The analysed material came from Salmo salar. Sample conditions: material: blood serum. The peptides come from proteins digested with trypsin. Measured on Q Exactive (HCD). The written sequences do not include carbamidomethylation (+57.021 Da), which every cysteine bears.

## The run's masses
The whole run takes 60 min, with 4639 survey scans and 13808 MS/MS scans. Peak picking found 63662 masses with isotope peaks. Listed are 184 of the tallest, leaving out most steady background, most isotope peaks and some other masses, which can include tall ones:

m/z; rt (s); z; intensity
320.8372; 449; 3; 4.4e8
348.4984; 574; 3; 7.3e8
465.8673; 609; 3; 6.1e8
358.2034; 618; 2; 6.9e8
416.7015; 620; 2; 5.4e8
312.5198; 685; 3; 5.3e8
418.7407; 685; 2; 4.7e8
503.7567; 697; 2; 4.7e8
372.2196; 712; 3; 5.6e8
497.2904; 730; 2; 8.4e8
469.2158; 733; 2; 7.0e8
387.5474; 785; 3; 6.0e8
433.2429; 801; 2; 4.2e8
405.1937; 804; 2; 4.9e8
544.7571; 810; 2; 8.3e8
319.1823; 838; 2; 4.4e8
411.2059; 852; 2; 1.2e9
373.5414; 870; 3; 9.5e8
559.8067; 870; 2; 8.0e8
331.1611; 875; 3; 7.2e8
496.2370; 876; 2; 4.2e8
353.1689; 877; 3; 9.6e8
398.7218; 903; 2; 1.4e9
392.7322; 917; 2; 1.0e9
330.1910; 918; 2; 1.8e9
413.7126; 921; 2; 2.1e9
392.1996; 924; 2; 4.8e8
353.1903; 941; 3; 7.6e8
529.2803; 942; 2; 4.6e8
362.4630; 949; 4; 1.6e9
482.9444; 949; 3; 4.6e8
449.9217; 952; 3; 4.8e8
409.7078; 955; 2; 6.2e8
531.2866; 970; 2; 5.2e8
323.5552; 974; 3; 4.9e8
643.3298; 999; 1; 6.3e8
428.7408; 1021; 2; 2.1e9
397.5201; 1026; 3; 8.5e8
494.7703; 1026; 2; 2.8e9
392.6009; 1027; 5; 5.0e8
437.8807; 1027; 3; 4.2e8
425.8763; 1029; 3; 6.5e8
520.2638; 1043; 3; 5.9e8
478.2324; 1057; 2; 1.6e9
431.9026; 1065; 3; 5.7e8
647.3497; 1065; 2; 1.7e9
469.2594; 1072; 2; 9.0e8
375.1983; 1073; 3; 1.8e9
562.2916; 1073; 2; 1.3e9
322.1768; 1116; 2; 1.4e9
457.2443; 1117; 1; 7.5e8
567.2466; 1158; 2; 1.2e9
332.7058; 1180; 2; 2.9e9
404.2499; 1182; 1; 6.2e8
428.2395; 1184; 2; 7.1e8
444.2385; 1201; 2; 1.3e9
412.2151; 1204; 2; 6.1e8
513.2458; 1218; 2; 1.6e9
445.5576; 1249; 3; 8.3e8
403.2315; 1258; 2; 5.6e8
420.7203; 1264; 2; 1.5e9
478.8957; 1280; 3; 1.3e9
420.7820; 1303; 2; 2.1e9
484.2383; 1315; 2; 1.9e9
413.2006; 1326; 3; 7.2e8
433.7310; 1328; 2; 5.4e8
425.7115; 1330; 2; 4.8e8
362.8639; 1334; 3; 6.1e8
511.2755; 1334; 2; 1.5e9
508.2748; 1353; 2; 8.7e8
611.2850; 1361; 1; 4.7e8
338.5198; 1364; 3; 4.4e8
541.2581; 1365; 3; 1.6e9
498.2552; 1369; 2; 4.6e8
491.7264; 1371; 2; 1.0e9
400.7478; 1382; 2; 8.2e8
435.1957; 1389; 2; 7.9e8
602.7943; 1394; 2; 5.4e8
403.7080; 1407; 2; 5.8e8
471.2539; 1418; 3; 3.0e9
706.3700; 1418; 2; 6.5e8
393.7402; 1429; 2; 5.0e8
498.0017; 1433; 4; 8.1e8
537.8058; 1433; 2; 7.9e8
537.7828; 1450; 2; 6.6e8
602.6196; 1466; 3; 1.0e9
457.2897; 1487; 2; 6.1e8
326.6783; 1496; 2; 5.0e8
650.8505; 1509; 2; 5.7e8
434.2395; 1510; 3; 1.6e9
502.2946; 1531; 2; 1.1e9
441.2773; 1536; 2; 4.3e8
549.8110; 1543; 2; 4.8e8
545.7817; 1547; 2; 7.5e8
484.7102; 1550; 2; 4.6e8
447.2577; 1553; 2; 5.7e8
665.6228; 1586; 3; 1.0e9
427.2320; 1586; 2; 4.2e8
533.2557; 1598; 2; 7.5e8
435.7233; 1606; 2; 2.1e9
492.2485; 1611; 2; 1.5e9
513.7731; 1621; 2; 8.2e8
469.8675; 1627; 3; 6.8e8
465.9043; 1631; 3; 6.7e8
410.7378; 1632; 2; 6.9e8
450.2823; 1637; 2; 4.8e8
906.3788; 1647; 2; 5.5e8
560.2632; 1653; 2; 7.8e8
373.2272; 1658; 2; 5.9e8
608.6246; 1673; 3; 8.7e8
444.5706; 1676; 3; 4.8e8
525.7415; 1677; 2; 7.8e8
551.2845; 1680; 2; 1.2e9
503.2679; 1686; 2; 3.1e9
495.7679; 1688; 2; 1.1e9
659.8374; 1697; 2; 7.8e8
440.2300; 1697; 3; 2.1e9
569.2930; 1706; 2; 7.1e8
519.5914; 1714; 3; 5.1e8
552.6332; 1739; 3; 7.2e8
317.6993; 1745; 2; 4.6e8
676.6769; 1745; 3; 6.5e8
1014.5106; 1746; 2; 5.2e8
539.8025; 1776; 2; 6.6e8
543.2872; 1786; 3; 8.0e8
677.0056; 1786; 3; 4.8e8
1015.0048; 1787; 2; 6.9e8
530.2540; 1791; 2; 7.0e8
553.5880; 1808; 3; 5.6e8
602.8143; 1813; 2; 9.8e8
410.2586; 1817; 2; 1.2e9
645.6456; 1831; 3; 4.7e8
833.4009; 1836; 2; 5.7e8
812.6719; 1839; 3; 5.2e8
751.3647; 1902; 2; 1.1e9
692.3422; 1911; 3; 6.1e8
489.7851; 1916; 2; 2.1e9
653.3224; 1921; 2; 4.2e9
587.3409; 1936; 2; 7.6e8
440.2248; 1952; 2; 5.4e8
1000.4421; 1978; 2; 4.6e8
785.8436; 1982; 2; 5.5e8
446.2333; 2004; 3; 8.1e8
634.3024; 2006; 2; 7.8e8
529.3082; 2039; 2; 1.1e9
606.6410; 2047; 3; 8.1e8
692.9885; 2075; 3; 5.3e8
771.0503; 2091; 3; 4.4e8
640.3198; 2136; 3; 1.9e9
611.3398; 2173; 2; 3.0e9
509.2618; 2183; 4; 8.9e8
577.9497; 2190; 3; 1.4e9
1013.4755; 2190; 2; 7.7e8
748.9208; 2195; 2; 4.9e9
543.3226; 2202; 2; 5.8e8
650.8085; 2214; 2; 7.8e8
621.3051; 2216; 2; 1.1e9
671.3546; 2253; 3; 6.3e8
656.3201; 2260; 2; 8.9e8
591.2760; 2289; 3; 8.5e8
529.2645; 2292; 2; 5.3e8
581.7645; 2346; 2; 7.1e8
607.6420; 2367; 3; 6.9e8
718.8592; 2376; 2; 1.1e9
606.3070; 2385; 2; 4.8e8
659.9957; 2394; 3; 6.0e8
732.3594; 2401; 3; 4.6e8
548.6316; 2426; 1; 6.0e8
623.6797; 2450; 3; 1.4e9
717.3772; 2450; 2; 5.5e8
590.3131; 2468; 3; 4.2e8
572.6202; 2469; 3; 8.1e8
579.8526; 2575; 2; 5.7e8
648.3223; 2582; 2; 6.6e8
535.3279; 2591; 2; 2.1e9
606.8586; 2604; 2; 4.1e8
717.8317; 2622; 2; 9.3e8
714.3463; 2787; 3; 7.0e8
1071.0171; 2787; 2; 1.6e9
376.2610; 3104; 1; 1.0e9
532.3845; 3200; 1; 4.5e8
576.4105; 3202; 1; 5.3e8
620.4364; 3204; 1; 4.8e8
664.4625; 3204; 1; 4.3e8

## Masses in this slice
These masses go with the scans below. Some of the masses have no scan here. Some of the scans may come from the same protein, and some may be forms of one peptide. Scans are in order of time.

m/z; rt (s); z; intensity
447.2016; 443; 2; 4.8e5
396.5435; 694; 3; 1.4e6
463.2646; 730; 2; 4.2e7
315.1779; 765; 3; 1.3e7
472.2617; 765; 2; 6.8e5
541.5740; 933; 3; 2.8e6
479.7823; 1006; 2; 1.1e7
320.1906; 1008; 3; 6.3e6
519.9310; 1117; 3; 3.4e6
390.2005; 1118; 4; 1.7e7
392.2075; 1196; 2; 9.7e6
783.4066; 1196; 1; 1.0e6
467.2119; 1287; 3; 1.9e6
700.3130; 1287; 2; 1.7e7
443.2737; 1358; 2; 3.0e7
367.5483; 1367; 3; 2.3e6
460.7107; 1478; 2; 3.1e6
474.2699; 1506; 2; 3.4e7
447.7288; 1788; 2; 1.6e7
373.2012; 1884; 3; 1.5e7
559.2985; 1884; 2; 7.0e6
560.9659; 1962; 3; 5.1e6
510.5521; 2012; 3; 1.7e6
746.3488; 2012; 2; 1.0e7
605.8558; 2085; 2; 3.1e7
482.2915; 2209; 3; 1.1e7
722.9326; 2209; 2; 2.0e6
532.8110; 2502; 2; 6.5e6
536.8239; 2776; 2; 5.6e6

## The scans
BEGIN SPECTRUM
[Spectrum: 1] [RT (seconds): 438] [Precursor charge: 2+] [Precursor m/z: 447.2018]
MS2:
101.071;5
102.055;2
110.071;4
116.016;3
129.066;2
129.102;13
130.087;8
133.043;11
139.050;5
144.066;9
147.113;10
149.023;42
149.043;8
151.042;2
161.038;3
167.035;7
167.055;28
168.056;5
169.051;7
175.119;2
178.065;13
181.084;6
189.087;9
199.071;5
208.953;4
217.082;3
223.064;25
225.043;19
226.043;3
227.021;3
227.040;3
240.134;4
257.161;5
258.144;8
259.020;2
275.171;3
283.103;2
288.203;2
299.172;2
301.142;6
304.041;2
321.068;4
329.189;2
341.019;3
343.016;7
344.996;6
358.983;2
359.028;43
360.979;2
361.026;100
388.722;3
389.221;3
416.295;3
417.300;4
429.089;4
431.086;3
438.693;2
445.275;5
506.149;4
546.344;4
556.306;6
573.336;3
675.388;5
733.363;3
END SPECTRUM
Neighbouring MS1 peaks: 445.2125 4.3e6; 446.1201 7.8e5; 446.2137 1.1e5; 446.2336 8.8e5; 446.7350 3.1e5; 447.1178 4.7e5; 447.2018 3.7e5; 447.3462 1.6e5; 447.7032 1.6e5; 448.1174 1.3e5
Peptide: CCQGIQK, probability 90%
Fragment matches: 147.113 -> y1 +K, 275.171 -> y2 +Q, 445.275 -> y4 +GI, 573.336 -> y5 +Q, 733.363 -> y6 +C, 321.068 -> b2 +CC, 506.149 -> b4 +QG, 129.102 -> y1-H2O, 130.087 -> y1-NH3, 257.161 -> y2-H2O, 258.144 -> y2-NH3, 556.306 -> y5-NH3, 133.043 -> a1, 438.693 -> prec-NH3^2, 101.071 -> immonium Q

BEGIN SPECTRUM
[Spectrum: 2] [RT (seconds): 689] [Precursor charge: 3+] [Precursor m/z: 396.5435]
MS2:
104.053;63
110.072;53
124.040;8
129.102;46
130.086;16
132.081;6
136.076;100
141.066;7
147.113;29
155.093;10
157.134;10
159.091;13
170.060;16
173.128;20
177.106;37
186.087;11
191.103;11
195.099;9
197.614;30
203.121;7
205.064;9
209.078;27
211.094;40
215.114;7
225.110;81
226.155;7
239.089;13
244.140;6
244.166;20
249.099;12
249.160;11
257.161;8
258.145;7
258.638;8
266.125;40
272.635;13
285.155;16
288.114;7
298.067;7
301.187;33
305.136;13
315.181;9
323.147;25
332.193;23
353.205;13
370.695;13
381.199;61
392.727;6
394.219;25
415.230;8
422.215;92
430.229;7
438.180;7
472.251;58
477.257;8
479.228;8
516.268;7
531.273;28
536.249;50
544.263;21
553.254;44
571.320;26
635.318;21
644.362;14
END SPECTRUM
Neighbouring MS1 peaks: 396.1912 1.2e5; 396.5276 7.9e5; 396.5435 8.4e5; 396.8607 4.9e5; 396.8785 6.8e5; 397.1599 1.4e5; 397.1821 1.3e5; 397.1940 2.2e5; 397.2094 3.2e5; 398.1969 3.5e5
Peptide: RSHYITEGPK, probability 99%
Fragment matches: 147.113 -> y1 +K, 244.166 -> y2 +P, 301.187 -> y3 +G, 430.229 -> y4 +E, 531.273 -> y5 +T, 644.362 -> y6 +I, 244.140 -> b2 +RS, 381.199 -> b3 +H, 191.103 -> b3^2, 544.263 -> b4 +Y, 272.635 -> b4^2, 129.102 -> y1-H2O, 130.086 -> y1-NH3, 226.155 -> y2-H2O, 370.695 -> b6-H2O^2, 353.205 -> a3, 516.268 -> a4, 110.072 -> immonium H, 136.076 -> immonium Y

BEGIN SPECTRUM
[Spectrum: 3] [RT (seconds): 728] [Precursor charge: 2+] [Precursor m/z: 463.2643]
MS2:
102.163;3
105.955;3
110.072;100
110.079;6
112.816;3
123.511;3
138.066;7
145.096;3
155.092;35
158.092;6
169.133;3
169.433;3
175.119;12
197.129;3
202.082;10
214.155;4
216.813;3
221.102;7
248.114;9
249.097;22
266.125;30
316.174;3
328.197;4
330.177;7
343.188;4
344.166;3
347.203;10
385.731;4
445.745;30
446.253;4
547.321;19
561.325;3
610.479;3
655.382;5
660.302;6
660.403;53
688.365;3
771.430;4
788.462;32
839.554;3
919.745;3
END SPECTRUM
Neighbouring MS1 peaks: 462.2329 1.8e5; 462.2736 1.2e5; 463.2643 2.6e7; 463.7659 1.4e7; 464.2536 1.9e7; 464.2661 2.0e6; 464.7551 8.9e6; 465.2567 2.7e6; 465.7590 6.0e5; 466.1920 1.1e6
Peptide: HQITVTAR, probability 99%
Fragment matches: 175.119 -> y1 +R, 347.203 -> y3 +TA, 547.321 -> y5 +TV, 660.403 -> y6 +I, 788.462 -> y7 +Q, 266.125 -> b2 +HQ, 158.092 -> y1-NH3, 330.177 -> y3-NH3, 771.430 -> y7-NH3, 385.731 -> y7-H2O^2, 248.114 -> b2-H2O, 249.097 -> b2-NH3, 110.072 -> immonium H

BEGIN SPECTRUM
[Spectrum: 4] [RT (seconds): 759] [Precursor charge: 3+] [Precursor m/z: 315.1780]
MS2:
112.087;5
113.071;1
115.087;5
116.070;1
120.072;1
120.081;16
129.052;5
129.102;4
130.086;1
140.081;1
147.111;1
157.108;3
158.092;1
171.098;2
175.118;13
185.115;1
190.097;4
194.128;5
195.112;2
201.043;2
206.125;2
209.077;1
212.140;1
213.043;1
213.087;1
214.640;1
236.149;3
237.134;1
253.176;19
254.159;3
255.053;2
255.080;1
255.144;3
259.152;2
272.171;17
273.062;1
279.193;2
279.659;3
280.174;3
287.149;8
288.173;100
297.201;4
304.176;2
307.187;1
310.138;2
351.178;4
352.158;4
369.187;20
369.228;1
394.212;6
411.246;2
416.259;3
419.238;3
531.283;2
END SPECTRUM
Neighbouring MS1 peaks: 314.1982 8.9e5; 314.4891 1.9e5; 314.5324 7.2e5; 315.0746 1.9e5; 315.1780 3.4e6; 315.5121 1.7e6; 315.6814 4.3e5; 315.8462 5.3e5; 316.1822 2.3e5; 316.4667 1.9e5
Peptide: RPDFRPR, probability 99%
Fragment matches: 175.118 -> y1 +R, 272.171 -> y2 +P, 214.640 -> y3^2 +R, 288.173 -> y4^2 +F, 394.212 -> y6^2 +PD, 254.159 -> b2 +RP, 369.187 -> b3 +D, 157.108 -> y1-H2O, 158.092 -> y1-NH3, 255.144 -> y2-NH3, 411.246 -> y3-NH3, 206.125 -> y3-NH3^2, 279.659 -> y4-NH3^2, 236.149 -> b2-H2O, 237.134 -> b2-NH3, 351.178 -> b3-H2O, 352.158 -> b3-NH3, 213.087 -> internal-PD, 304.176 -> internal-FR, 112.087 -> immonium R-NH3, 120.081 -> immonium F

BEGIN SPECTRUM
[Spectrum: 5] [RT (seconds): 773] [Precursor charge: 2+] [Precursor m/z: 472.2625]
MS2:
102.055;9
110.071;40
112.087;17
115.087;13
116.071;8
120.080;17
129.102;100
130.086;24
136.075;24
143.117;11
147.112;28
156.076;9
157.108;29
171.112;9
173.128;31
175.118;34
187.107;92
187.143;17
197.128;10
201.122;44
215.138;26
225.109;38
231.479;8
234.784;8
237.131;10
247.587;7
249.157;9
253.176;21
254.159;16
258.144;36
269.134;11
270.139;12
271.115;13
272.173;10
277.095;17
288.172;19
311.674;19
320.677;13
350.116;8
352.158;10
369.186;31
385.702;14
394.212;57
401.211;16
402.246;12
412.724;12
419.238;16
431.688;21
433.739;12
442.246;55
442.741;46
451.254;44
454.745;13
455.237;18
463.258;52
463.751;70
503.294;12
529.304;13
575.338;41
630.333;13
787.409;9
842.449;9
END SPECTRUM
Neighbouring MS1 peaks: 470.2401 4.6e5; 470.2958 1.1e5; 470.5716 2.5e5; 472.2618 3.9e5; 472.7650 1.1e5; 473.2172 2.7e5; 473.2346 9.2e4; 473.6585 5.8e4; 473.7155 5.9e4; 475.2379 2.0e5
The same neutral mass as scan 4, at another charge and at about the same time. The peaks in common include scan 4's b2, b3, y1, y2, y4^2 and y6^2.
Peptide: RPDFRPR, probability 95%
Fragment matches: 175.118 -> y1 +R, 272.173 -> y2 +P, 575.338 -> y4 +FR, 288.172 -> y4^2, 787.409 -> y6 +PD, 394.212 -> y6^2, 254.159 -> b2 +RP, 369.186 -> b3 +D, 157.108 -> y1-H2O, 385.702 -> y6-NH3^2, 237.131 -> b2-NH3, 352.158 -> b3-NH3, 463.258 -> prec-H2O^2, 463.751 -> prec-NH3^2, 112.087 -> immonium R-NH3, 120.080 -> immonium F

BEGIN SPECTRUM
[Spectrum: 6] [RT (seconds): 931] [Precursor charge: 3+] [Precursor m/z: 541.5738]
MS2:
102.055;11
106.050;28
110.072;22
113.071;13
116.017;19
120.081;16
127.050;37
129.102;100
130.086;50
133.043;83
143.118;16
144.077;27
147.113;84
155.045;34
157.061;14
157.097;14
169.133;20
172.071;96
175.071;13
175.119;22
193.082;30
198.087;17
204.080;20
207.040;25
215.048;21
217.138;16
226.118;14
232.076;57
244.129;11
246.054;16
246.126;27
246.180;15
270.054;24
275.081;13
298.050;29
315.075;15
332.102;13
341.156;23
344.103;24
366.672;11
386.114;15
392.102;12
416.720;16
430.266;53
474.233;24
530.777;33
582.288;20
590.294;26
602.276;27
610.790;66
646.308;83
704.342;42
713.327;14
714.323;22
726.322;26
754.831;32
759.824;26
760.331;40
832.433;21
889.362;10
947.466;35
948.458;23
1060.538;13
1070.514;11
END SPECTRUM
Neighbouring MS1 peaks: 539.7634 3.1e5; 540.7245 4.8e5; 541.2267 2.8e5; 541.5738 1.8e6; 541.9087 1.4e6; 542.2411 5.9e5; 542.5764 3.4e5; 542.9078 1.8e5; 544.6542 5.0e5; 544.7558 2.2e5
Peptide: NGCACIDKNCPSVK, probability 99%
Fragment matches: 147.113 -> y1 +K, 246.180 -> y2 +V, 430.266 -> y4 +PS, 590.294 -> y5 +C, 704.342 -> y6 +N, 832.433 -> y7 +K, 416.720 -> y7^2, 947.466 -> y8 +D, 474.233 -> y8^2, 1060.538 -> y9 +I, 530.777 -> y9^2, 610.790 -> y10^2 +C, 646.308 -> y11^2 +A, 726.322 -> y12^2 +C, 754.831 -> y13^2 +G, 172.071 -> b2 +NG, 332.102 -> b3 +C, 129.102 -> y1-H2O, 130.086 -> y1-NH3, 602.276 -> y10-NH3^2, 155.045 -> b2-NH3, 315.075 -> b3-NH3, 386.114 -> b4-NH3, 144.077 -> a2, 204.080 -> internal-CA-CO, 232.076 -> internal-CA, 244.129 -> internal-DK, 275.081 -> internal-NC, 392.102 -> internal-CAC, 133.043 -> immonium C(cam)

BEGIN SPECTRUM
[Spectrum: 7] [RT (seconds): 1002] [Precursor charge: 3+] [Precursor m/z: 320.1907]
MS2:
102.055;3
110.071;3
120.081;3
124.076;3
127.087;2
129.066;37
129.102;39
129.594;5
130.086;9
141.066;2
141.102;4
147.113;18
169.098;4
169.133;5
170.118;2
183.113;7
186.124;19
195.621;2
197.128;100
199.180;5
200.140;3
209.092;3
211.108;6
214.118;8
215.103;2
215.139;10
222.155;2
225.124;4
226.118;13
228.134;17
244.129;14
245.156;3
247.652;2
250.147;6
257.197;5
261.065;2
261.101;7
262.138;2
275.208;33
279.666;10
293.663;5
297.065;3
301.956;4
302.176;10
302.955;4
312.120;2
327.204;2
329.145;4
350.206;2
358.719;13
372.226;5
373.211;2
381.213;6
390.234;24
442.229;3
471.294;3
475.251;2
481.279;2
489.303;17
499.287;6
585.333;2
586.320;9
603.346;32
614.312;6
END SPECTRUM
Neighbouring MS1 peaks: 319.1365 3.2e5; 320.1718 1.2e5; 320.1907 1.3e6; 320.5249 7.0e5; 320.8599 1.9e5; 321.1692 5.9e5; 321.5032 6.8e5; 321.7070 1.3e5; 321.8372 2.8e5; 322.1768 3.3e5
Peptide: EIINVDKK, probability 99%
Fragment matches: 147.113 -> y1 +K, 275.208 -> y2 +K, 390.234 -> y3 +D, 195.621 -> y3^2, 489.303 -> y4 +V, 245.156 -> y4^2, 603.346 -> y5 +N, 302.176 -> y5^2, 358.719 -> y6^2 +I, 129.102 -> y1-H2O, 130.086 -> y1-NH3, 257.197 -> y2-H2O, 129.594 -> y2-NH3^2, 372.226 -> y3-H2O, 373.211 -> y3-NH3, 471.294 -> y4-H2O, 585.333 -> y5-H2O, 586.320 -> y5-NH3, 293.663 -> y5-NH3^2, 350.206 -> y6-NH3^2, 225.124 -> b2-H2O, 102.055 -> a1, 215.139 -> a2, 327.204 -> internal-INV, 329.145 -> internal-NVD, 442.229 -> internal-INVD

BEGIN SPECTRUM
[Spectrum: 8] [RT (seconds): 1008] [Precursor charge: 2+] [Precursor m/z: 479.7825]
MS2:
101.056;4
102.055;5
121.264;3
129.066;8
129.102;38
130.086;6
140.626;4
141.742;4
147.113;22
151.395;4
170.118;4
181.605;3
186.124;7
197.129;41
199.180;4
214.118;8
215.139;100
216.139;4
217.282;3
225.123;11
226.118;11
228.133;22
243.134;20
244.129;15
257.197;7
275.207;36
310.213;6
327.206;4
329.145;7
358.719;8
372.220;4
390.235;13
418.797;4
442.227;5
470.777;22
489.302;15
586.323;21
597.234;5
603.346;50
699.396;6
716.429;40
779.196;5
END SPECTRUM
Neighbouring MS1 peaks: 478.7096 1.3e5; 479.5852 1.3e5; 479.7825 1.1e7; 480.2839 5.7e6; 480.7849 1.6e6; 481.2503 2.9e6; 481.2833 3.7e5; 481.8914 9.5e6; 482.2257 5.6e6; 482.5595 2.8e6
Same neutral mass as scan 7, in a different charge state and at about the same time. The peaks in common include that scan's y1, y2, y3, y4, y5 and y6^2.
Peptide: EIINVDKK, probability 99%
Fragment matches: 147.113 -> y1 +K, 275.207 -> y2 +K, 390.235 -> y3 +D, 489.302 -> y4 +V, 603.346 -> y5 +N, 716.429 -> y6 +I, 358.719 -> y6^2, 243.134 -> b2 +EI, 129.102 -> y1-H2O, 130.086 -> y1-NH3, 257.197 -> y2-H2O, 372.220 -> y3-H2O, 586.323 -> y5-NH3, 225.123 -> b2-H2O, 102.055 -> a1, 215.139 -> a2, 470.777 -> prec-H2O^2, 186.124 -> internal-NV-CO, 214.118 -> internal-NV, 228.133 -> internal-IN, 244.129 -> internal-DK, 329.145 -> internal-NVD, 442.227 -> internal-INVD

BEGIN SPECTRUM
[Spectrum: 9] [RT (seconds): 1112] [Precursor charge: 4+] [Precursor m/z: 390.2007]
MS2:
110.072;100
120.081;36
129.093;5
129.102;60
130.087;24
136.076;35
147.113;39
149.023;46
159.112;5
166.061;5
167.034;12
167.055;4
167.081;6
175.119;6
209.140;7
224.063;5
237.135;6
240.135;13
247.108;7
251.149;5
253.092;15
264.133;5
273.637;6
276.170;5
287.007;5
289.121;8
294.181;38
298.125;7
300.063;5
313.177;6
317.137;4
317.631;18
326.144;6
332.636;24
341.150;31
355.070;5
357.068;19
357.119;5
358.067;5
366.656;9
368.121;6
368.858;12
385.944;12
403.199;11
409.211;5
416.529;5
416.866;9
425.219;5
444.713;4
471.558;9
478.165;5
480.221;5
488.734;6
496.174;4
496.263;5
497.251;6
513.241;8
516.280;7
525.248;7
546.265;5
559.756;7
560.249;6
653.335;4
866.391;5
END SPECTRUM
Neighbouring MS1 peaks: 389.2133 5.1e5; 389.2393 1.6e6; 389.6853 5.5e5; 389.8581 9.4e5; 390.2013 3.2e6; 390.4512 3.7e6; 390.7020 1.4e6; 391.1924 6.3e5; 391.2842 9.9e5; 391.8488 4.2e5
Peptide: KQYLHVQDHDFK, probability 99%
Fragment matches: 147.113 -> y1 +K, 294.181 -> y2 +F, 409.211 -> y3 +D, 546.265 -> y4 +H, 273.637 -> y4^2, 444.713 -> y7^2 +VQD, 513.241 -> y8^2 +H, 129.102 -> y1-H2O, 130.087 -> y1-NH3, 276.170 -> y2-H2O, 240.135 -> b2-NH3, 120.081 -> b2-H2O^2, 403.199 -> b3-NH3, 516.280 -> b4-NH3, 653.335 -> b5-NH3, 385.944 -> prec-NH3^4, 209.140 -> internal-HV-CO, 237.135 -> internal-HV, 251.149 -> internal-LH, 253.092 -> internal-DH, 368.121 -> internal-DHD, 480.221 -> internal-HVQD, 496.174 -> internal-QDHD, 110.072 -> immonium H, 136.076 -> immonium Y

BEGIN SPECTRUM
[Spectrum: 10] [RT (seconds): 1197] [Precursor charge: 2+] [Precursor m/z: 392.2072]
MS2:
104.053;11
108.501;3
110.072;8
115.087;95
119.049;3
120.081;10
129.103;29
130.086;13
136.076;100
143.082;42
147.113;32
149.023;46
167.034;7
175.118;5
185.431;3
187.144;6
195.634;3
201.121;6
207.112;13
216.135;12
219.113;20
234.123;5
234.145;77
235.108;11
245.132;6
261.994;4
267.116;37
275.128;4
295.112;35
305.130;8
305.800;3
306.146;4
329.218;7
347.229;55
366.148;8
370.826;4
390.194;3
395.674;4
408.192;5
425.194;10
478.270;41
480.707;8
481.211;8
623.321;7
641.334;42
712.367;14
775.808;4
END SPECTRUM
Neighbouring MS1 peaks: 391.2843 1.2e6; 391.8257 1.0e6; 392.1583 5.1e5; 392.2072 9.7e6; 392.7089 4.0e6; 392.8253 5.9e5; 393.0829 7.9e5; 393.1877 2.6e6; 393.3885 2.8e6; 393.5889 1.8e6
Peptide: AAYMLSK, probability 99%
Fragment matches: 147.113 -> y1 +K, 234.145 -> y2 +S, 347.229 -> y3 +L, 478.270 -> y4 +M, 641.334 -> y5 +Y, 712.367 -> y6 +A, 143.082 -> b2 +AA, 306.146 -> b3 +Y, 129.103 -> y1-H2O, 130.086 -> y1-NH3, 216.135 -> y2-H2O, 329.218 -> y3-H2O, 623.321 -> y5-H2O, 115.087 -> a2, 201.121 -> internal-LS, 207.112 -> internal-AY-CO, 235.108 -> internal-AY, 245.132 -> internal-ML, 267.116 -> internal-YM-CO, 295.112 -> internal-YM, 366.148 -> internal-AYM, 408.192 -> internal-YML, 104.053 -> immonium M, 136.076 -> immonium Y

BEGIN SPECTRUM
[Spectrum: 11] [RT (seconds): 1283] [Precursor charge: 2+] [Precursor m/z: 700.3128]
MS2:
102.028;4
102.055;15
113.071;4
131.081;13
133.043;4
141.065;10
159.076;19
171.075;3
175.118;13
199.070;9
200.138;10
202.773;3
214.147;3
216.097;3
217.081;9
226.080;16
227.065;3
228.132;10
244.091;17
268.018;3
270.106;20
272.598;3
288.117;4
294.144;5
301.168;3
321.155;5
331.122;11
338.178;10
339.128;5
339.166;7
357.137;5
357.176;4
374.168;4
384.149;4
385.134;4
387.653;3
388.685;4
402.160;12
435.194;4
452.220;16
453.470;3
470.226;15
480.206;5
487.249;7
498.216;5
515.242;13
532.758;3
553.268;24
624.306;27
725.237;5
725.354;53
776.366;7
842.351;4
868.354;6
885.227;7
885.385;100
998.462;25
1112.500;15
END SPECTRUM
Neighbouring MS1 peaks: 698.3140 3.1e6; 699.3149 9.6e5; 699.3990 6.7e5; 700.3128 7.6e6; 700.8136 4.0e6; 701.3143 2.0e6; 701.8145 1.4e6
Peptide: ASENLCTATNYR, probability 90%
Fragment matches: 175.118 -> y1 +R, 338.178 -> y2 +Y, 452.220 -> y3 +N, 553.268 -> y4 +T, 624.306 -> y5 +A, 725.354 -> y6 +T, 885.385 -> y7 +C, 998.462 -> y8 +L, 1112.500 -> y9 +N, 159.076 -> b2 +AS, 288.117 -> b3 +E, 402.160 -> b4 +N, 515.242 -> b5 +L, 321.155 -> y2-NH3, 435.194 -> y3-NH3, 868.354 -> y7-NH3, 141.065 -> b2-H2O, 270.106 -> b3-H2O, 384.149 -> b4-H2O, 385.134 -> b4-NH3, 498.216 -> b5-NH3, 131.081 -> a2, 374.168 -> a4, 487.249 -> a5, 199.070 -> internal-SE-H2O, 200.138 -> internal-NL-CO, 216.097 -> internal-TN, 217.081 -> internal-SE, 226.080 -> internal-EN-H2O, 228.132 -> internal-NL, 244.091 -> internal-EN, 331.122 -> internal-SEN, 339.166 -> internal-ENL-H2O, 357.176 -> internal-ENL, 102.055 -> immonium E, 133.043 -> immonium C(cam)

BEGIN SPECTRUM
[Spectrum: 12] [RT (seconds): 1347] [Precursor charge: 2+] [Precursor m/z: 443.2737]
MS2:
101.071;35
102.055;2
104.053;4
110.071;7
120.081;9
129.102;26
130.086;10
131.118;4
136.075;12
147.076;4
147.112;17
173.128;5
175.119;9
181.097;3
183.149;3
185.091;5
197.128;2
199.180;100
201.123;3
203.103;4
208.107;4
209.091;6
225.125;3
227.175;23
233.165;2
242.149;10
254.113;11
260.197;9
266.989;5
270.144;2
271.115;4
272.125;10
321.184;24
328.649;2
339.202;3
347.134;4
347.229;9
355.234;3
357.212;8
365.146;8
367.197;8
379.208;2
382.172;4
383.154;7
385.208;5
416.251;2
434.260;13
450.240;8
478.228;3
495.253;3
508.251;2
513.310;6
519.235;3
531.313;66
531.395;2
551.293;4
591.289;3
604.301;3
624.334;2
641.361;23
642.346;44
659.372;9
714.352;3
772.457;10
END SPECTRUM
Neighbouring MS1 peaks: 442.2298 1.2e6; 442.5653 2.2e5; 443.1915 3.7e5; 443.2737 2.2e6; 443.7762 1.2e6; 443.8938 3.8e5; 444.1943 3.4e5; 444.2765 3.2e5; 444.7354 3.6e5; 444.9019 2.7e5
Peptide: LLQPSSIK, probability 99%
Fragment matches: 147.112 -> y1 +K, 260.197 -> y2 +I, 347.229 -> y3 +S, 434.260 -> y4 +S, 531.313 -> y5 +P, 659.372 -> y6 +Q, 772.457 -> y7 +L, 227.175 -> b2 +LL, 355.234 -> b3 +Q, 129.102 -> y1-H2O, 130.086 -> y1-NH3, 416.251 -> y4-H2O, 641.361 -> y6-H2O, 642.346 -> y6-NH3, 321.184 -> y6-H2O^2, 199.180 -> a2, 173.128 -> internal-SI-CO, 185.091 -> internal-PS, 201.123 -> internal-SI, 242.149 -> internal-LQ, 254.113 -> internal-PSS-H2O, 272.125 -> internal-PSS, 339.202 -> internal-LQP, 385.208 -> internal-PSSI, 101.071 -> immonium Q

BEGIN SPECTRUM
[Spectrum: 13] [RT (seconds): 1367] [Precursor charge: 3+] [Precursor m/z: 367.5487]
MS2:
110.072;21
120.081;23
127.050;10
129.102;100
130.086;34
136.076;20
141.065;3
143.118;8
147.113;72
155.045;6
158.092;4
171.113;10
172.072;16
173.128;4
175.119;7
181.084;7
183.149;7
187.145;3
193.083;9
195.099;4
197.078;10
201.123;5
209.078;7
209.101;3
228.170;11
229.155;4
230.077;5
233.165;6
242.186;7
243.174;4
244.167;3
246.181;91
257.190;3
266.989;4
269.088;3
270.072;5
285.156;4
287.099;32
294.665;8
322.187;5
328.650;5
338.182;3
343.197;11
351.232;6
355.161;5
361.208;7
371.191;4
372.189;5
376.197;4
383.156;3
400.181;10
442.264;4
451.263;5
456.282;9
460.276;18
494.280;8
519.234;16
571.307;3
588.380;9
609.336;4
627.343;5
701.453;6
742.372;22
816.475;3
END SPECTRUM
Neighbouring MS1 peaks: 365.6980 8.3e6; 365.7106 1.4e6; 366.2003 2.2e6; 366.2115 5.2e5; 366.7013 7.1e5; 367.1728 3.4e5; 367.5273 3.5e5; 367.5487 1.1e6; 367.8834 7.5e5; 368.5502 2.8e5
Peptide: LGNDLKVDVK, probability 99%
Fragment matches: 147.113 -> y1 +K, 246.181 -> y2 +V, 361.208 -> y3 +D, 460.276 -> y4 +V, 701.453 -> y6 +LK, 351.232 -> y6^2, 816.475 -> y7 +D, 494.280 -> y9^2 +GN, 171.113 -> b2 +LG, 285.156 -> b3 +N, 400.181 -> b4 +D, 129.102 -> y1-H2O, 130.086 -> y1-NH3, 228.170 -> y2-H2O, 229.155 -> y2-NH3, 343.197 -> y3-H2O, 442.264 -> y4-H2O, 383.156 -> b4-NH3, 143.118 -> a2, 372.189 -> a4, 172.072 -> internal-GN, 230.077 -> internal-ND, 242.186 -> internal-LK, 287.099 -> internal-GND, 456.282 -> internal-DLKV

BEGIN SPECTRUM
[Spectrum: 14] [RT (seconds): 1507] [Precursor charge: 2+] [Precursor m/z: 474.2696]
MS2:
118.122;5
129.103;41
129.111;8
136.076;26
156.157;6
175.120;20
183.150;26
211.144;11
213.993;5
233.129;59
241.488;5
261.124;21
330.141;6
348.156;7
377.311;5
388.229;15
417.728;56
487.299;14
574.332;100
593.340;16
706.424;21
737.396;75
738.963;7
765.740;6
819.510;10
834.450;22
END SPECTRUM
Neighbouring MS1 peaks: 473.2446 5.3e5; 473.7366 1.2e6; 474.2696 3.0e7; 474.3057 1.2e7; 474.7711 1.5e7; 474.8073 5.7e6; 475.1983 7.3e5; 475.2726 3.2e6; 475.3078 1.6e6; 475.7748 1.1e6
Peptide: LPYSVVNR, probability 99%
Fragment matches: 175.120 -> y1 +R, 388.229 -> y3 +VN, 487.299 -> y4 +V, 574.332 -> y5 +S, 737.396 -> y6 +Y, 834.450 -> y7 +P, 417.728 -> y7^2, 211.144 -> b2 +LP, 183.150 -> a2, 233.129 -> internal-PY-CO, 261.124 -> internal-PY, 348.156 -> internal-PYS, 136.076 -> immonium Y

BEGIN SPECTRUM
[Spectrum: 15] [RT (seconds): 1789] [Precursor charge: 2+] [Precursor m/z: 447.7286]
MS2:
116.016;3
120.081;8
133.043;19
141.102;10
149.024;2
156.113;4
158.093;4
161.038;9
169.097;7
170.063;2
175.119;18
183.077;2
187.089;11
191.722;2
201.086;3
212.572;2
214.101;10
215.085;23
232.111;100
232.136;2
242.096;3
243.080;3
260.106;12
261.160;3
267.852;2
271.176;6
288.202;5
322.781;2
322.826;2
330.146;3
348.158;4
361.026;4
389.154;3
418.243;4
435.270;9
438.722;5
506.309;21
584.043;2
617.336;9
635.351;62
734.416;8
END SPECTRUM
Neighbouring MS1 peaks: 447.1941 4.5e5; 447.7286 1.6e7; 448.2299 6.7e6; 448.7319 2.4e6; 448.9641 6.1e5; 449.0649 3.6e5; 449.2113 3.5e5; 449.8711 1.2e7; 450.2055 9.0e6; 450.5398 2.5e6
Peptide: CVEAFLR, probability 99%
Fragment matches: 175.119 -> y1 +R, 288.202 -> y2 +L, 435.270 -> y3 +F, 506.309 -> y4 +A, 635.351 -> y5 +E, 734.416 -> y6 +V, 260.106 -> b2 +CV, 389.154 -> b3 +E, 158.093 -> y1-NH3, 271.176 -> y2-NH3, 418.243 -> y3-NH3, 617.336 -> y5-H2O, 242.096 -> b2-H2O, 133.043 -> a1, 232.111 -> a2, 438.722 -> prec-H2O^2, 183.077 -> internal-EA-H2O, 201.086 -> internal-EA, 261.160 -> internal-FL, 330.146 -> internal-EAF-H2O, 348.158 -> internal-EAF, 120.081 -> immonium F

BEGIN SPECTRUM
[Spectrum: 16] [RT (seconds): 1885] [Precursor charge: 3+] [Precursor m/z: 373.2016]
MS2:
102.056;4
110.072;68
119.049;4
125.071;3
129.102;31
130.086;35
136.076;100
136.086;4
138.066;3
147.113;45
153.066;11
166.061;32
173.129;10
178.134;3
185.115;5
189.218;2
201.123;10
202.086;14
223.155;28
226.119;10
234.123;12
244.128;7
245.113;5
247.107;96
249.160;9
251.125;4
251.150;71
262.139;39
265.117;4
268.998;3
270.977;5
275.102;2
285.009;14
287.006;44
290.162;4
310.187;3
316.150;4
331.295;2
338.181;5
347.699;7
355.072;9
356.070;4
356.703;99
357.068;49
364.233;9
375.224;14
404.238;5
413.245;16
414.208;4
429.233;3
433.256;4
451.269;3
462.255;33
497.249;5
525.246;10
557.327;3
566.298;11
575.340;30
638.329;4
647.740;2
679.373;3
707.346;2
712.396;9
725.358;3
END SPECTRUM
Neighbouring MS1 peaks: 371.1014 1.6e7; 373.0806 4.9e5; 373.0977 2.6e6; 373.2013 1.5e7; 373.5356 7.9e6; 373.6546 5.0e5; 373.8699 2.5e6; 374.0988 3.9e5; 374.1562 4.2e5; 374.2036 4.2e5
Peptide: EYIHLSLDK, probability 99%
Fragment matches: 147.113 -> y1 +K, 262.139 -> y2 +D, 375.224 -> y3 +L, 462.255 -> y4 +S, 575.340 -> y5 +L, 712.396 -> y6 +H, 356.703 -> y6^2, 413.245 -> y7^2 +I, 129.102 -> y1-H2O, 130.086 -> y1-NH3, 244.128 -> y2-H2O, 245.113 -> y2-NH3, 557.327 -> y5-H2O, 347.699 -> y6-H2O^2, 404.238 -> y7-H2O^2, 275.102 -> b2-H2O, 525.246 -> b4-H2O, 638.329 -> b5-H2O, 725.358 -> b6-H2O, 102.056 -> a1, 265.117 -> a2, 173.129 -> internal-LS-CO, 201.123 -> internal-LS, 223.155 -> internal-IH-CO, 251.150 -> internal-IH, 316.150 -> internal-SLD, 338.181 -> internal-HLS, 364.233 -> internal-IHL, 429.233 -> internal-LSLD, 451.269 -> internal-IHLS, 110.072 -> immonium H, 136.076 -> immonium Y

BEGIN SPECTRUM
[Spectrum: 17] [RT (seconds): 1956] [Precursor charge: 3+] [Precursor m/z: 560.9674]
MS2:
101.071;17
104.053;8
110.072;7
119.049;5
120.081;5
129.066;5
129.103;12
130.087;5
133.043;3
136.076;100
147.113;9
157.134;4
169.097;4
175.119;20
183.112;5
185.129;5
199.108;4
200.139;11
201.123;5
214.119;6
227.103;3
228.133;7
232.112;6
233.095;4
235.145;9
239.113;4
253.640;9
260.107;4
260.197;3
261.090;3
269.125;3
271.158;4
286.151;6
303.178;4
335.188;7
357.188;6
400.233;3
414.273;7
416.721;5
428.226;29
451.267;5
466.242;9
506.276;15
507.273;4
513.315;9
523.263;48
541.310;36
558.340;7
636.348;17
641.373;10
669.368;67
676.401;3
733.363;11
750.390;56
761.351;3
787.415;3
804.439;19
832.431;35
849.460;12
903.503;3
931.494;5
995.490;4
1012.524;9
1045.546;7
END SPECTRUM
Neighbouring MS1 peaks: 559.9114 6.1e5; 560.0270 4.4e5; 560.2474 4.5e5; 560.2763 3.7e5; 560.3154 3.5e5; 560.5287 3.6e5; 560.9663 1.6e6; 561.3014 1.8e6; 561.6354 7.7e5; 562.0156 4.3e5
Peptide: RAEALQYVNLGYQR, probability 99%
Fragment matches: 175.119 -> y1 +R, 303.178 -> y2 +Q, 466.242 -> y3 +Y, 523.263 -> y4 +G, 636.348 -> y5 +L, 750.390 -> y6 +N, 849.460 -> y7 +V, 1012.524 -> y8 +Y, 357.188 -> b3 +RAE, 428.226 -> b4 +A, 541.310 -> b5 +L, 271.158 -> b5^2, 669.368 -> b6 +Q, 335.188 -> b6^2, 832.431 -> b7 +Y, 416.721 -> b7^2, 931.494 -> b8 +V, 1045.546 -> b9 +N, 286.151 -> y2-NH3, 733.363 -> y6-NH3, 995.490 -> y8-NH3, 400.233 -> a4, 513.315 -> a5, 641.373 -> a6, 804.439 -> a7, 903.503 -> a8, 157.134 -> internal-AL-CO, 185.129 -> internal-AL, 200.139 -> internal-NL-CO, 214.119 -> internal-VN, 228.133 -> internal-NL, 101.071 -> immonium Q, 136.076 -> immonium Y

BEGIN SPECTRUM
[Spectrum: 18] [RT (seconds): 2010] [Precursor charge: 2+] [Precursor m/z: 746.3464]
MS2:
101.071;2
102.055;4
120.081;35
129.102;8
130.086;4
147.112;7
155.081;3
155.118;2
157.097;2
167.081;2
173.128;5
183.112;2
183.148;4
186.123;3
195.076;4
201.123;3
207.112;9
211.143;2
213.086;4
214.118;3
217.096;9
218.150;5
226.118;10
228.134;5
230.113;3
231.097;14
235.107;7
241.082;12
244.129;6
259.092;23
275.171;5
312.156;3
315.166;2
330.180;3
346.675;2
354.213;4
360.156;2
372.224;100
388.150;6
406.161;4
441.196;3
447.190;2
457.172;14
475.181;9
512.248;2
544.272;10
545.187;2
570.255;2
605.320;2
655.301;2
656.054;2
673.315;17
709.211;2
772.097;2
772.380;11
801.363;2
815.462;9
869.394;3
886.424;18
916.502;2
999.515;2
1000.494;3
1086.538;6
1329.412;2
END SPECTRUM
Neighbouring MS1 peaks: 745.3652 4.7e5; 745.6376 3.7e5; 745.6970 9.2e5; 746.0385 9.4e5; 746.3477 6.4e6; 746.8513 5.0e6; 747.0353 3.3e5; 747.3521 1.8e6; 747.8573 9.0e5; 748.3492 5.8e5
Peptide: EEFSLNVEGDPGAK, probability 90%
Fragment matches: 147.112 -> y1 +K, 218.150 -> y2 +A, 275.171 -> y3 +G, 372.224 -> y4 +P, 544.272 -> y6 +GD, 673.315 -> y7 +E, 772.380 -> y8 +V, 886.424 -> y9 +N, 999.515 -> y10 +L, 1086.538 -> y11 +S, 259.092 -> b2 +EE, 406.161 -> b3 +F, 129.102 -> y1-H2O, 130.086 -> y1-NH3, 201.123 -> y2-NH3, 354.213 -> y4-H2O, 655.301 -> y7-H2O, 869.394 -> y9-NH3, 241.082 -> b2-H2O, 388.150 -> b3-H2O, 475.181 -> b4-H2O, 102.055 -> a1, 231.097 -> a2, 155.081 -> internal-PG, 186.123 -> internal-NV-CO, 207.112 -> internal-FS-CO, 213.086 -> internal-DP, 214.118 -> internal-NV, 217.096 -> internal-FS-H2O, 226.118 -> internal-PGA, 228.134 -> internal-LN, 235.107 -> internal-FS, 315.166 -> internal-SLN, 120.081 -> immonium F

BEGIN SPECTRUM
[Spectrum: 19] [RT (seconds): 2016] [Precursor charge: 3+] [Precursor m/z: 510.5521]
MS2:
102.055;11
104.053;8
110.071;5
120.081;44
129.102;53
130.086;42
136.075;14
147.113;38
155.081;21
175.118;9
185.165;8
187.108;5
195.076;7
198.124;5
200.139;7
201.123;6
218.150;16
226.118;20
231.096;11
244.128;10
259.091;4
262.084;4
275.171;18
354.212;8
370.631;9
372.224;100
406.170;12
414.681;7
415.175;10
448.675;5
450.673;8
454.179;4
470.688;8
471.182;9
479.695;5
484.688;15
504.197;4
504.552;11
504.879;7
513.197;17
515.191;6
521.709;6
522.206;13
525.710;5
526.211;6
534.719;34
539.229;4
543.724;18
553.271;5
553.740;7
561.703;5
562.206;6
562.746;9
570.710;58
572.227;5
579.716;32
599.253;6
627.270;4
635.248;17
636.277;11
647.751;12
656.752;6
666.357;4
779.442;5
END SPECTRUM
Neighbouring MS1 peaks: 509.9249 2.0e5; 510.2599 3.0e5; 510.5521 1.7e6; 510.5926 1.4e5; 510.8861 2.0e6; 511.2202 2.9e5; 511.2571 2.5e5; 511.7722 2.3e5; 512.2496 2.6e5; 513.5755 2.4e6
Relative to scan 18, this peptide measures about 37.96 Da heavier. Recurring here: that scan's b2, y1, y2, y3 and y4.
Peptide: EEFSLNVEGDPGAK and a calcium ion in place of two protons (+37.947 Da), position not fixed by the fragments, probability 90%
Fragment matches: 147.113 -> y1 +K, 218.150 -> y2 +A, 275.171 -> y3 +G, 372.224 -> y4 +P, 244.128 -> y5^2 +D, 562.746 -> y11^2, 636.277 -> y12^2 +F, 259.091 -> b2 +EE, 129.102 -> y1-H2O, 130.086 -> y1-NH3, 200.139 -> y2-H2O, 201.123 -> y2-NH3, 354.212 -> y4-H2O, 454.179 -> y9-NH3^2, 553.740 -> y11-H2O^2, 627.270 -> y12-H2O^2, 102.055 -> a1, 231.096 -> a2, 504.552 -> prec-H2O^3, 504.879 -> prec-NH3^3, 226.118 -> internal-PGA, 120.081 -> immonium F

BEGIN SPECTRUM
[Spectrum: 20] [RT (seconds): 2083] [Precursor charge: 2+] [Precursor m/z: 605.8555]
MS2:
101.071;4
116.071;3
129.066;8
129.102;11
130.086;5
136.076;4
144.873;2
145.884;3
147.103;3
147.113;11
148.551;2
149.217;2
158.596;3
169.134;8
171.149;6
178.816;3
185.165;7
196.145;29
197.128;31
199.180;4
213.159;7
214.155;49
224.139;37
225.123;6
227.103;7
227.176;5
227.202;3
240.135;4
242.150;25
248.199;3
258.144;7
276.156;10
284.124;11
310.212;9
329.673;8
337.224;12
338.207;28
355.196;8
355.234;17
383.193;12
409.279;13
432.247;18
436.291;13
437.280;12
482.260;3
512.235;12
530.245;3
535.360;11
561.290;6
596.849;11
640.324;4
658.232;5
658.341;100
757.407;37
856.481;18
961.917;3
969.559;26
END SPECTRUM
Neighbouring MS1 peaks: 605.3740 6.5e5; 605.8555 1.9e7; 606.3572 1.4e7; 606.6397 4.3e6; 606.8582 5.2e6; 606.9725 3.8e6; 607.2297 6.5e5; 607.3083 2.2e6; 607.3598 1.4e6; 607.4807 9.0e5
Peptide: QLLVVPEGVEK, probability 99%
Fragment matches: 147.113 -> y1 +K, 276.156 -> y2 +E, 432.247 -> y4 +GV, 561.290 -> y5 +E, 658.341 -> y6 +P, 329.673 -> y6^2, 757.407 -> y7 +V, 856.481 -> y8 +V, 969.559 -> y9 +L, 242.150 -> b2 +QL, 355.234 -> b3 +L, 129.102 -> y1-H2O, 130.086 -> y1-NH3, 258.144 -> y2-H2O, 640.324 -> y6-H2O, 224.139 -> b2-H2O, 225.123 -> b2-NH3, 337.224 -> b3-H2O, 338.207 -> b3-NH3, 436.291 -> b4-H2O, 437.280 -> b4-NH3, 535.360 -> b5-H2O, 101.071 -> a1, 214.155 -> a2, 596.849 -> prec-H2O^2, 169.134 -> internal-VP-CO, 185.165 -> internal-LV-CO, 197.128 -> internal-VP, 199.180 -> internal-LL-CO, 213.159 -> internal-LV, 227.103 -> internal-PE, 227.176 -> internal-LL, 284.124 -> internal-PEG, 383.193 -> internal-VPEG, 409.279 -> internal-LVVP, 512.235 -> internal-PEGVE

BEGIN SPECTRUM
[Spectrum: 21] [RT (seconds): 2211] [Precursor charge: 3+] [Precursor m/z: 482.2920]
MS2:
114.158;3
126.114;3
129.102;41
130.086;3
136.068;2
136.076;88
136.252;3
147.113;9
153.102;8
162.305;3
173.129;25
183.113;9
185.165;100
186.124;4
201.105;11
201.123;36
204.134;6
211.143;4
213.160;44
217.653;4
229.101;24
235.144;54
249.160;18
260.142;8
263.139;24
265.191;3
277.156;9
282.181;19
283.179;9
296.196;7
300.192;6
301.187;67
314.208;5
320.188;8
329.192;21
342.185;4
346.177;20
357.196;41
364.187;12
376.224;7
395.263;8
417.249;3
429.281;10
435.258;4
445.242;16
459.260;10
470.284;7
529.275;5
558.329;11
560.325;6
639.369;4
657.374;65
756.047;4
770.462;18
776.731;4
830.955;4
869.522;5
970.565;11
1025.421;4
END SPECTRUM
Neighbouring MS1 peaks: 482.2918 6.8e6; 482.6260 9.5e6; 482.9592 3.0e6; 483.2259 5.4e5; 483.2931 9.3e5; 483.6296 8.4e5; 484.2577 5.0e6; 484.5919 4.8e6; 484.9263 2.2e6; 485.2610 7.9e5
Peptide: VLYVTVIPMKPGK, probability 99%
Fragment matches: 147.113 -> y1 +K, 204.134 -> y2 +G, 301.187 -> y3 +P, 429.281 -> y4 +K, 560.325 -> y5 +M, 657.374 -> y6 +P, 329.192 -> y6^2, 770.462 -> y7 +I, 869.522 -> y8 +V, 970.565 -> y9 +T, 213.160 -> b2 +VL, 376.224 -> b3 +Y, 129.102 -> y1-H2O, 130.086 -> y1-NH3, 186.124 -> y2-H2O, 558.329 -> b5-H2O, 185.165 -> a2, 173.129 -> internal-VT-CO, 183.113 -> internal-VT-H2O, 201.105 -> internal-PM-CO, 201.123 -> internal-VT, 211.143 -> internal-IP, 229.101 -> internal-PM, 235.144 -> internal-YV-CO, 249.160 -> internal-LY-CO, 260.142 -> internal-MK, 263.139 -> internal-YV, 277.156 -> internal-LY, 282.181 -> internal-VTV-H2O, 296.196 -> internal-TVI-H2O, 300.192 -> internal-VTV, 314.208 -> internal-TVI, 342.185 -> internal-IPM, 346.177 -> internal-YVT-H2O, 357.196 -> internal-PMK, 364.187 -> internal-YVT, 136.076 -> immonium Y

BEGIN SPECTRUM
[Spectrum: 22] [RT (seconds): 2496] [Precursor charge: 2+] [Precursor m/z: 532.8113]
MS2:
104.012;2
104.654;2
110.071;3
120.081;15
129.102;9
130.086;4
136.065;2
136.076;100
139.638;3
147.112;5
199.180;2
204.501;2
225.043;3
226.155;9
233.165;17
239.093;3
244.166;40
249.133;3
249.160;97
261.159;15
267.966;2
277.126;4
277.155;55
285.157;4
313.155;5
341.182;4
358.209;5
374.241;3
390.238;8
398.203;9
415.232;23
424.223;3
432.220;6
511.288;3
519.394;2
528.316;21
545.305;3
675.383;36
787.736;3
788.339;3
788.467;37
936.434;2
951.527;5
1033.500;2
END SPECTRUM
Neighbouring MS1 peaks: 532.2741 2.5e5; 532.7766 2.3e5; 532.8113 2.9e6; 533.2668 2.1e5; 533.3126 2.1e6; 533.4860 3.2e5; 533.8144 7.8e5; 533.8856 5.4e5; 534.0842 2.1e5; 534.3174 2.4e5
Peptide: LYLFIGNPK, probability 99%
Fragment matches: 147.112 -> y1 +K, 244.166 -> y2 +P, 358.209 -> y3 +N, 415.232 -> y4 +G, 528.316 -> y5 +I, 675.383 -> y6 +F, 788.467 -> y7 +L, 951.527 -> y8 +Y, 277.155 -> b2 +LY, 390.238 -> b3 +L, 129.102 -> y1-H2O, 130.086 -> y1-NH3, 226.155 -> y2-H2O, 341.182 -> y3-NH3, 398.203 -> y4-NH3, 511.288 -> y5-NH3, 249.160 -> a2, 233.165 -> internal-LF-CO, 261.159 -> internal-LF, 285.157 -> internal-IGN, 374.241 -> internal-LFI, 424.223 -> internal-YLF, 120.081 -> immonium F, 136.076 -> immonium Y

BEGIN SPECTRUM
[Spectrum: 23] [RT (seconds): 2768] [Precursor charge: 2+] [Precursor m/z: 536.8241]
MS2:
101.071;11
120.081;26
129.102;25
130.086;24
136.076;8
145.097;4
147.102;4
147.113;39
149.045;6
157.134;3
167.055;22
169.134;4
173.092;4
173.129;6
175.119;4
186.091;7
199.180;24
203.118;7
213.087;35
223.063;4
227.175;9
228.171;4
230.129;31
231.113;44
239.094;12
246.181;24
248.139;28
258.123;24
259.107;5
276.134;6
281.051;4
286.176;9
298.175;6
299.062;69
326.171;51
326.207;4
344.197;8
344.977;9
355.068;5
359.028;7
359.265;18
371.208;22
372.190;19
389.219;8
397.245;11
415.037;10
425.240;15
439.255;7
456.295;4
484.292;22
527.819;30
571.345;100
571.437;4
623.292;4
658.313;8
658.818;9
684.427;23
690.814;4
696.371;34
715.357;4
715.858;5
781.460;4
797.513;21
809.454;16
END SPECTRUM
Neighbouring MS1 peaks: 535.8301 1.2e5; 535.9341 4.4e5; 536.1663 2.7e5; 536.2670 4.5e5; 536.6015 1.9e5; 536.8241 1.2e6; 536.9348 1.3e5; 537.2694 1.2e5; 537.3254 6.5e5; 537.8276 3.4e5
Peptide: QFLLPDIVK, probability 99%
Fragment matches: 147.113 -> y1 +K, 246.181 -> y2 +V, 359.265 -> y3 +I, 571.345 -> y5 +PD, 286.176 -> y5^2, 684.427 -> y6 +L, 797.513 -> y7 +L, 276.134 -> b2 +QF, 389.219 -> b3 +L, 129.102 -> y1-H2O, 130.086 -> y1-NH3, 228.171 -> y2-H2O, 258.123 -> b2-H2O, 259.107 -> b2-NH3, 371.208 -> b3-H2O, 372.190 -> b3-NH3, 484.292 -> b4-H2O, 696.371 -> b6-H2O, 809.454 -> b7-H2O, 101.071 -> a1, 248.139 -> a2, 527.819 -> prec-H2O^2, 199.180 -> internal-LL-CO, 213.087 -> internal-PD, 227.175 -> internal-LL, 326.171 -> internal-LPD, 425.240 -> internal-PDIV, 439.255 -> internal-LLPD, 120.081 -> immonium F

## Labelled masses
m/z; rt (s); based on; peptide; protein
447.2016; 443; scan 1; CCQGIQK; Complement C3 (A0A1S3LZ12)
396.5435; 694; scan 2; RSHYITEGPK; Complement C3 (A0A1S3LZ12)
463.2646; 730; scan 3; HQITVTAR; Complement C3 (A0A1S3LZ12)
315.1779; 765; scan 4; RPDFRPR; Complement C3 (A0A1S3LZ12)
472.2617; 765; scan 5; RPDFRPR; Complement C3 (A0A1S3LZ12)
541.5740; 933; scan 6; NGCACIDKNCPSVK; Complement C3 (A0A1S3LZ12)
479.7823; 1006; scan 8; EIINVDKK; Complement C3 (A0A1S3LZ12)
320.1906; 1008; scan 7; EIINVDKK; Complement C3 (A0A1S3LZ12)
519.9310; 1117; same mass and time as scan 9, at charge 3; KQYLHVQDHDFK; Complement C3 (A0A1S3LZ12)
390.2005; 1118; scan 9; KQYLHVQDHDFK; Complement C3 (A0A1S3LZ12)
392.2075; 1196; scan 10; AAYMLSK; Complement C3 (A0A1S3LZ12)
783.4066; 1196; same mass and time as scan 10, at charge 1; AAYMLSK; Complement C3 (A0A1S3LZ12)
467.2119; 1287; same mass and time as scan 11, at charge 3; ASENLCTATNYR; Complement C3 (A0A1S3LZ12)
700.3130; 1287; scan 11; ASENLCTATNYR; Complement C3 (A0A1S3LZ12)
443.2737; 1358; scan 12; LLQPSSIK; Complement C3 (A0A1S3LZ12)
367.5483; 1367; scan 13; LGNDLKVDVK; Complement C3 (A0A1S3LZ12)
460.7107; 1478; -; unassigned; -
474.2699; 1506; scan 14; LPYSVVNR; Complement C3 (A0A1S3LZ12)
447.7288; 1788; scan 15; CVEAFLR; Complement C3 (A0A1S3LZ12)
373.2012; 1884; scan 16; EYIHLSLDK; Complement C3 (A0A1S3LZ12)
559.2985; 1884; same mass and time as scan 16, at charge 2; EYIHLSLDK; Complement C3 (A0A1S3LZ12)
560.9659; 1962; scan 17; RAEALQYVNLGYQR; Complement C3 (A0A1S3LZ12)
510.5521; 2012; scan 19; EEFSLNVEGDPGAK with a calcium ion in place of two protons (+37.947 Da); the site is not settled; Complement C3 (A0A1S3LZ12)
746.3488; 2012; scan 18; EEFSLNVEGDPGAK; Complement C3 (A0A1S3LZ12)
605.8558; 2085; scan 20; QLLVVPEGVEK; Complement C3 (A0A1S3LZ12)
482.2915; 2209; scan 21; VLYVTVIPMKPGK; Complement C3 (A0A1S3LZ12)
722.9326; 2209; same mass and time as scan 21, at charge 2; VLYVTVIPMKPGK; Complement C3 (A0A1S3LZ12)
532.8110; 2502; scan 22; LYLFIGNPK; Complement C3 (A0A1S3LZ12)
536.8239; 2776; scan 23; QFLLPDIVK; Complement C3 (A0A1S3LZ12)

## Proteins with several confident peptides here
- Scans 1, 2, 3, 4, 5, 6, 7, 8, 9, 10, 11, 12, 13, 14, 15, 16, 17, 18, 19, 20, 21, 22 and 23: 20 peptides of Complement C3 (LOC106569365, A0A1S3LZ12). These scans cover residues 184-192, 233-244, 445-453, 562-582, 591-597, 700-723, 826-833, 858-869, 874-881, 885-905, 916-926, 1026-1039, 1460-1467, 1498-1511, 1560-1569 and 1591-1599 of its 1642 residues.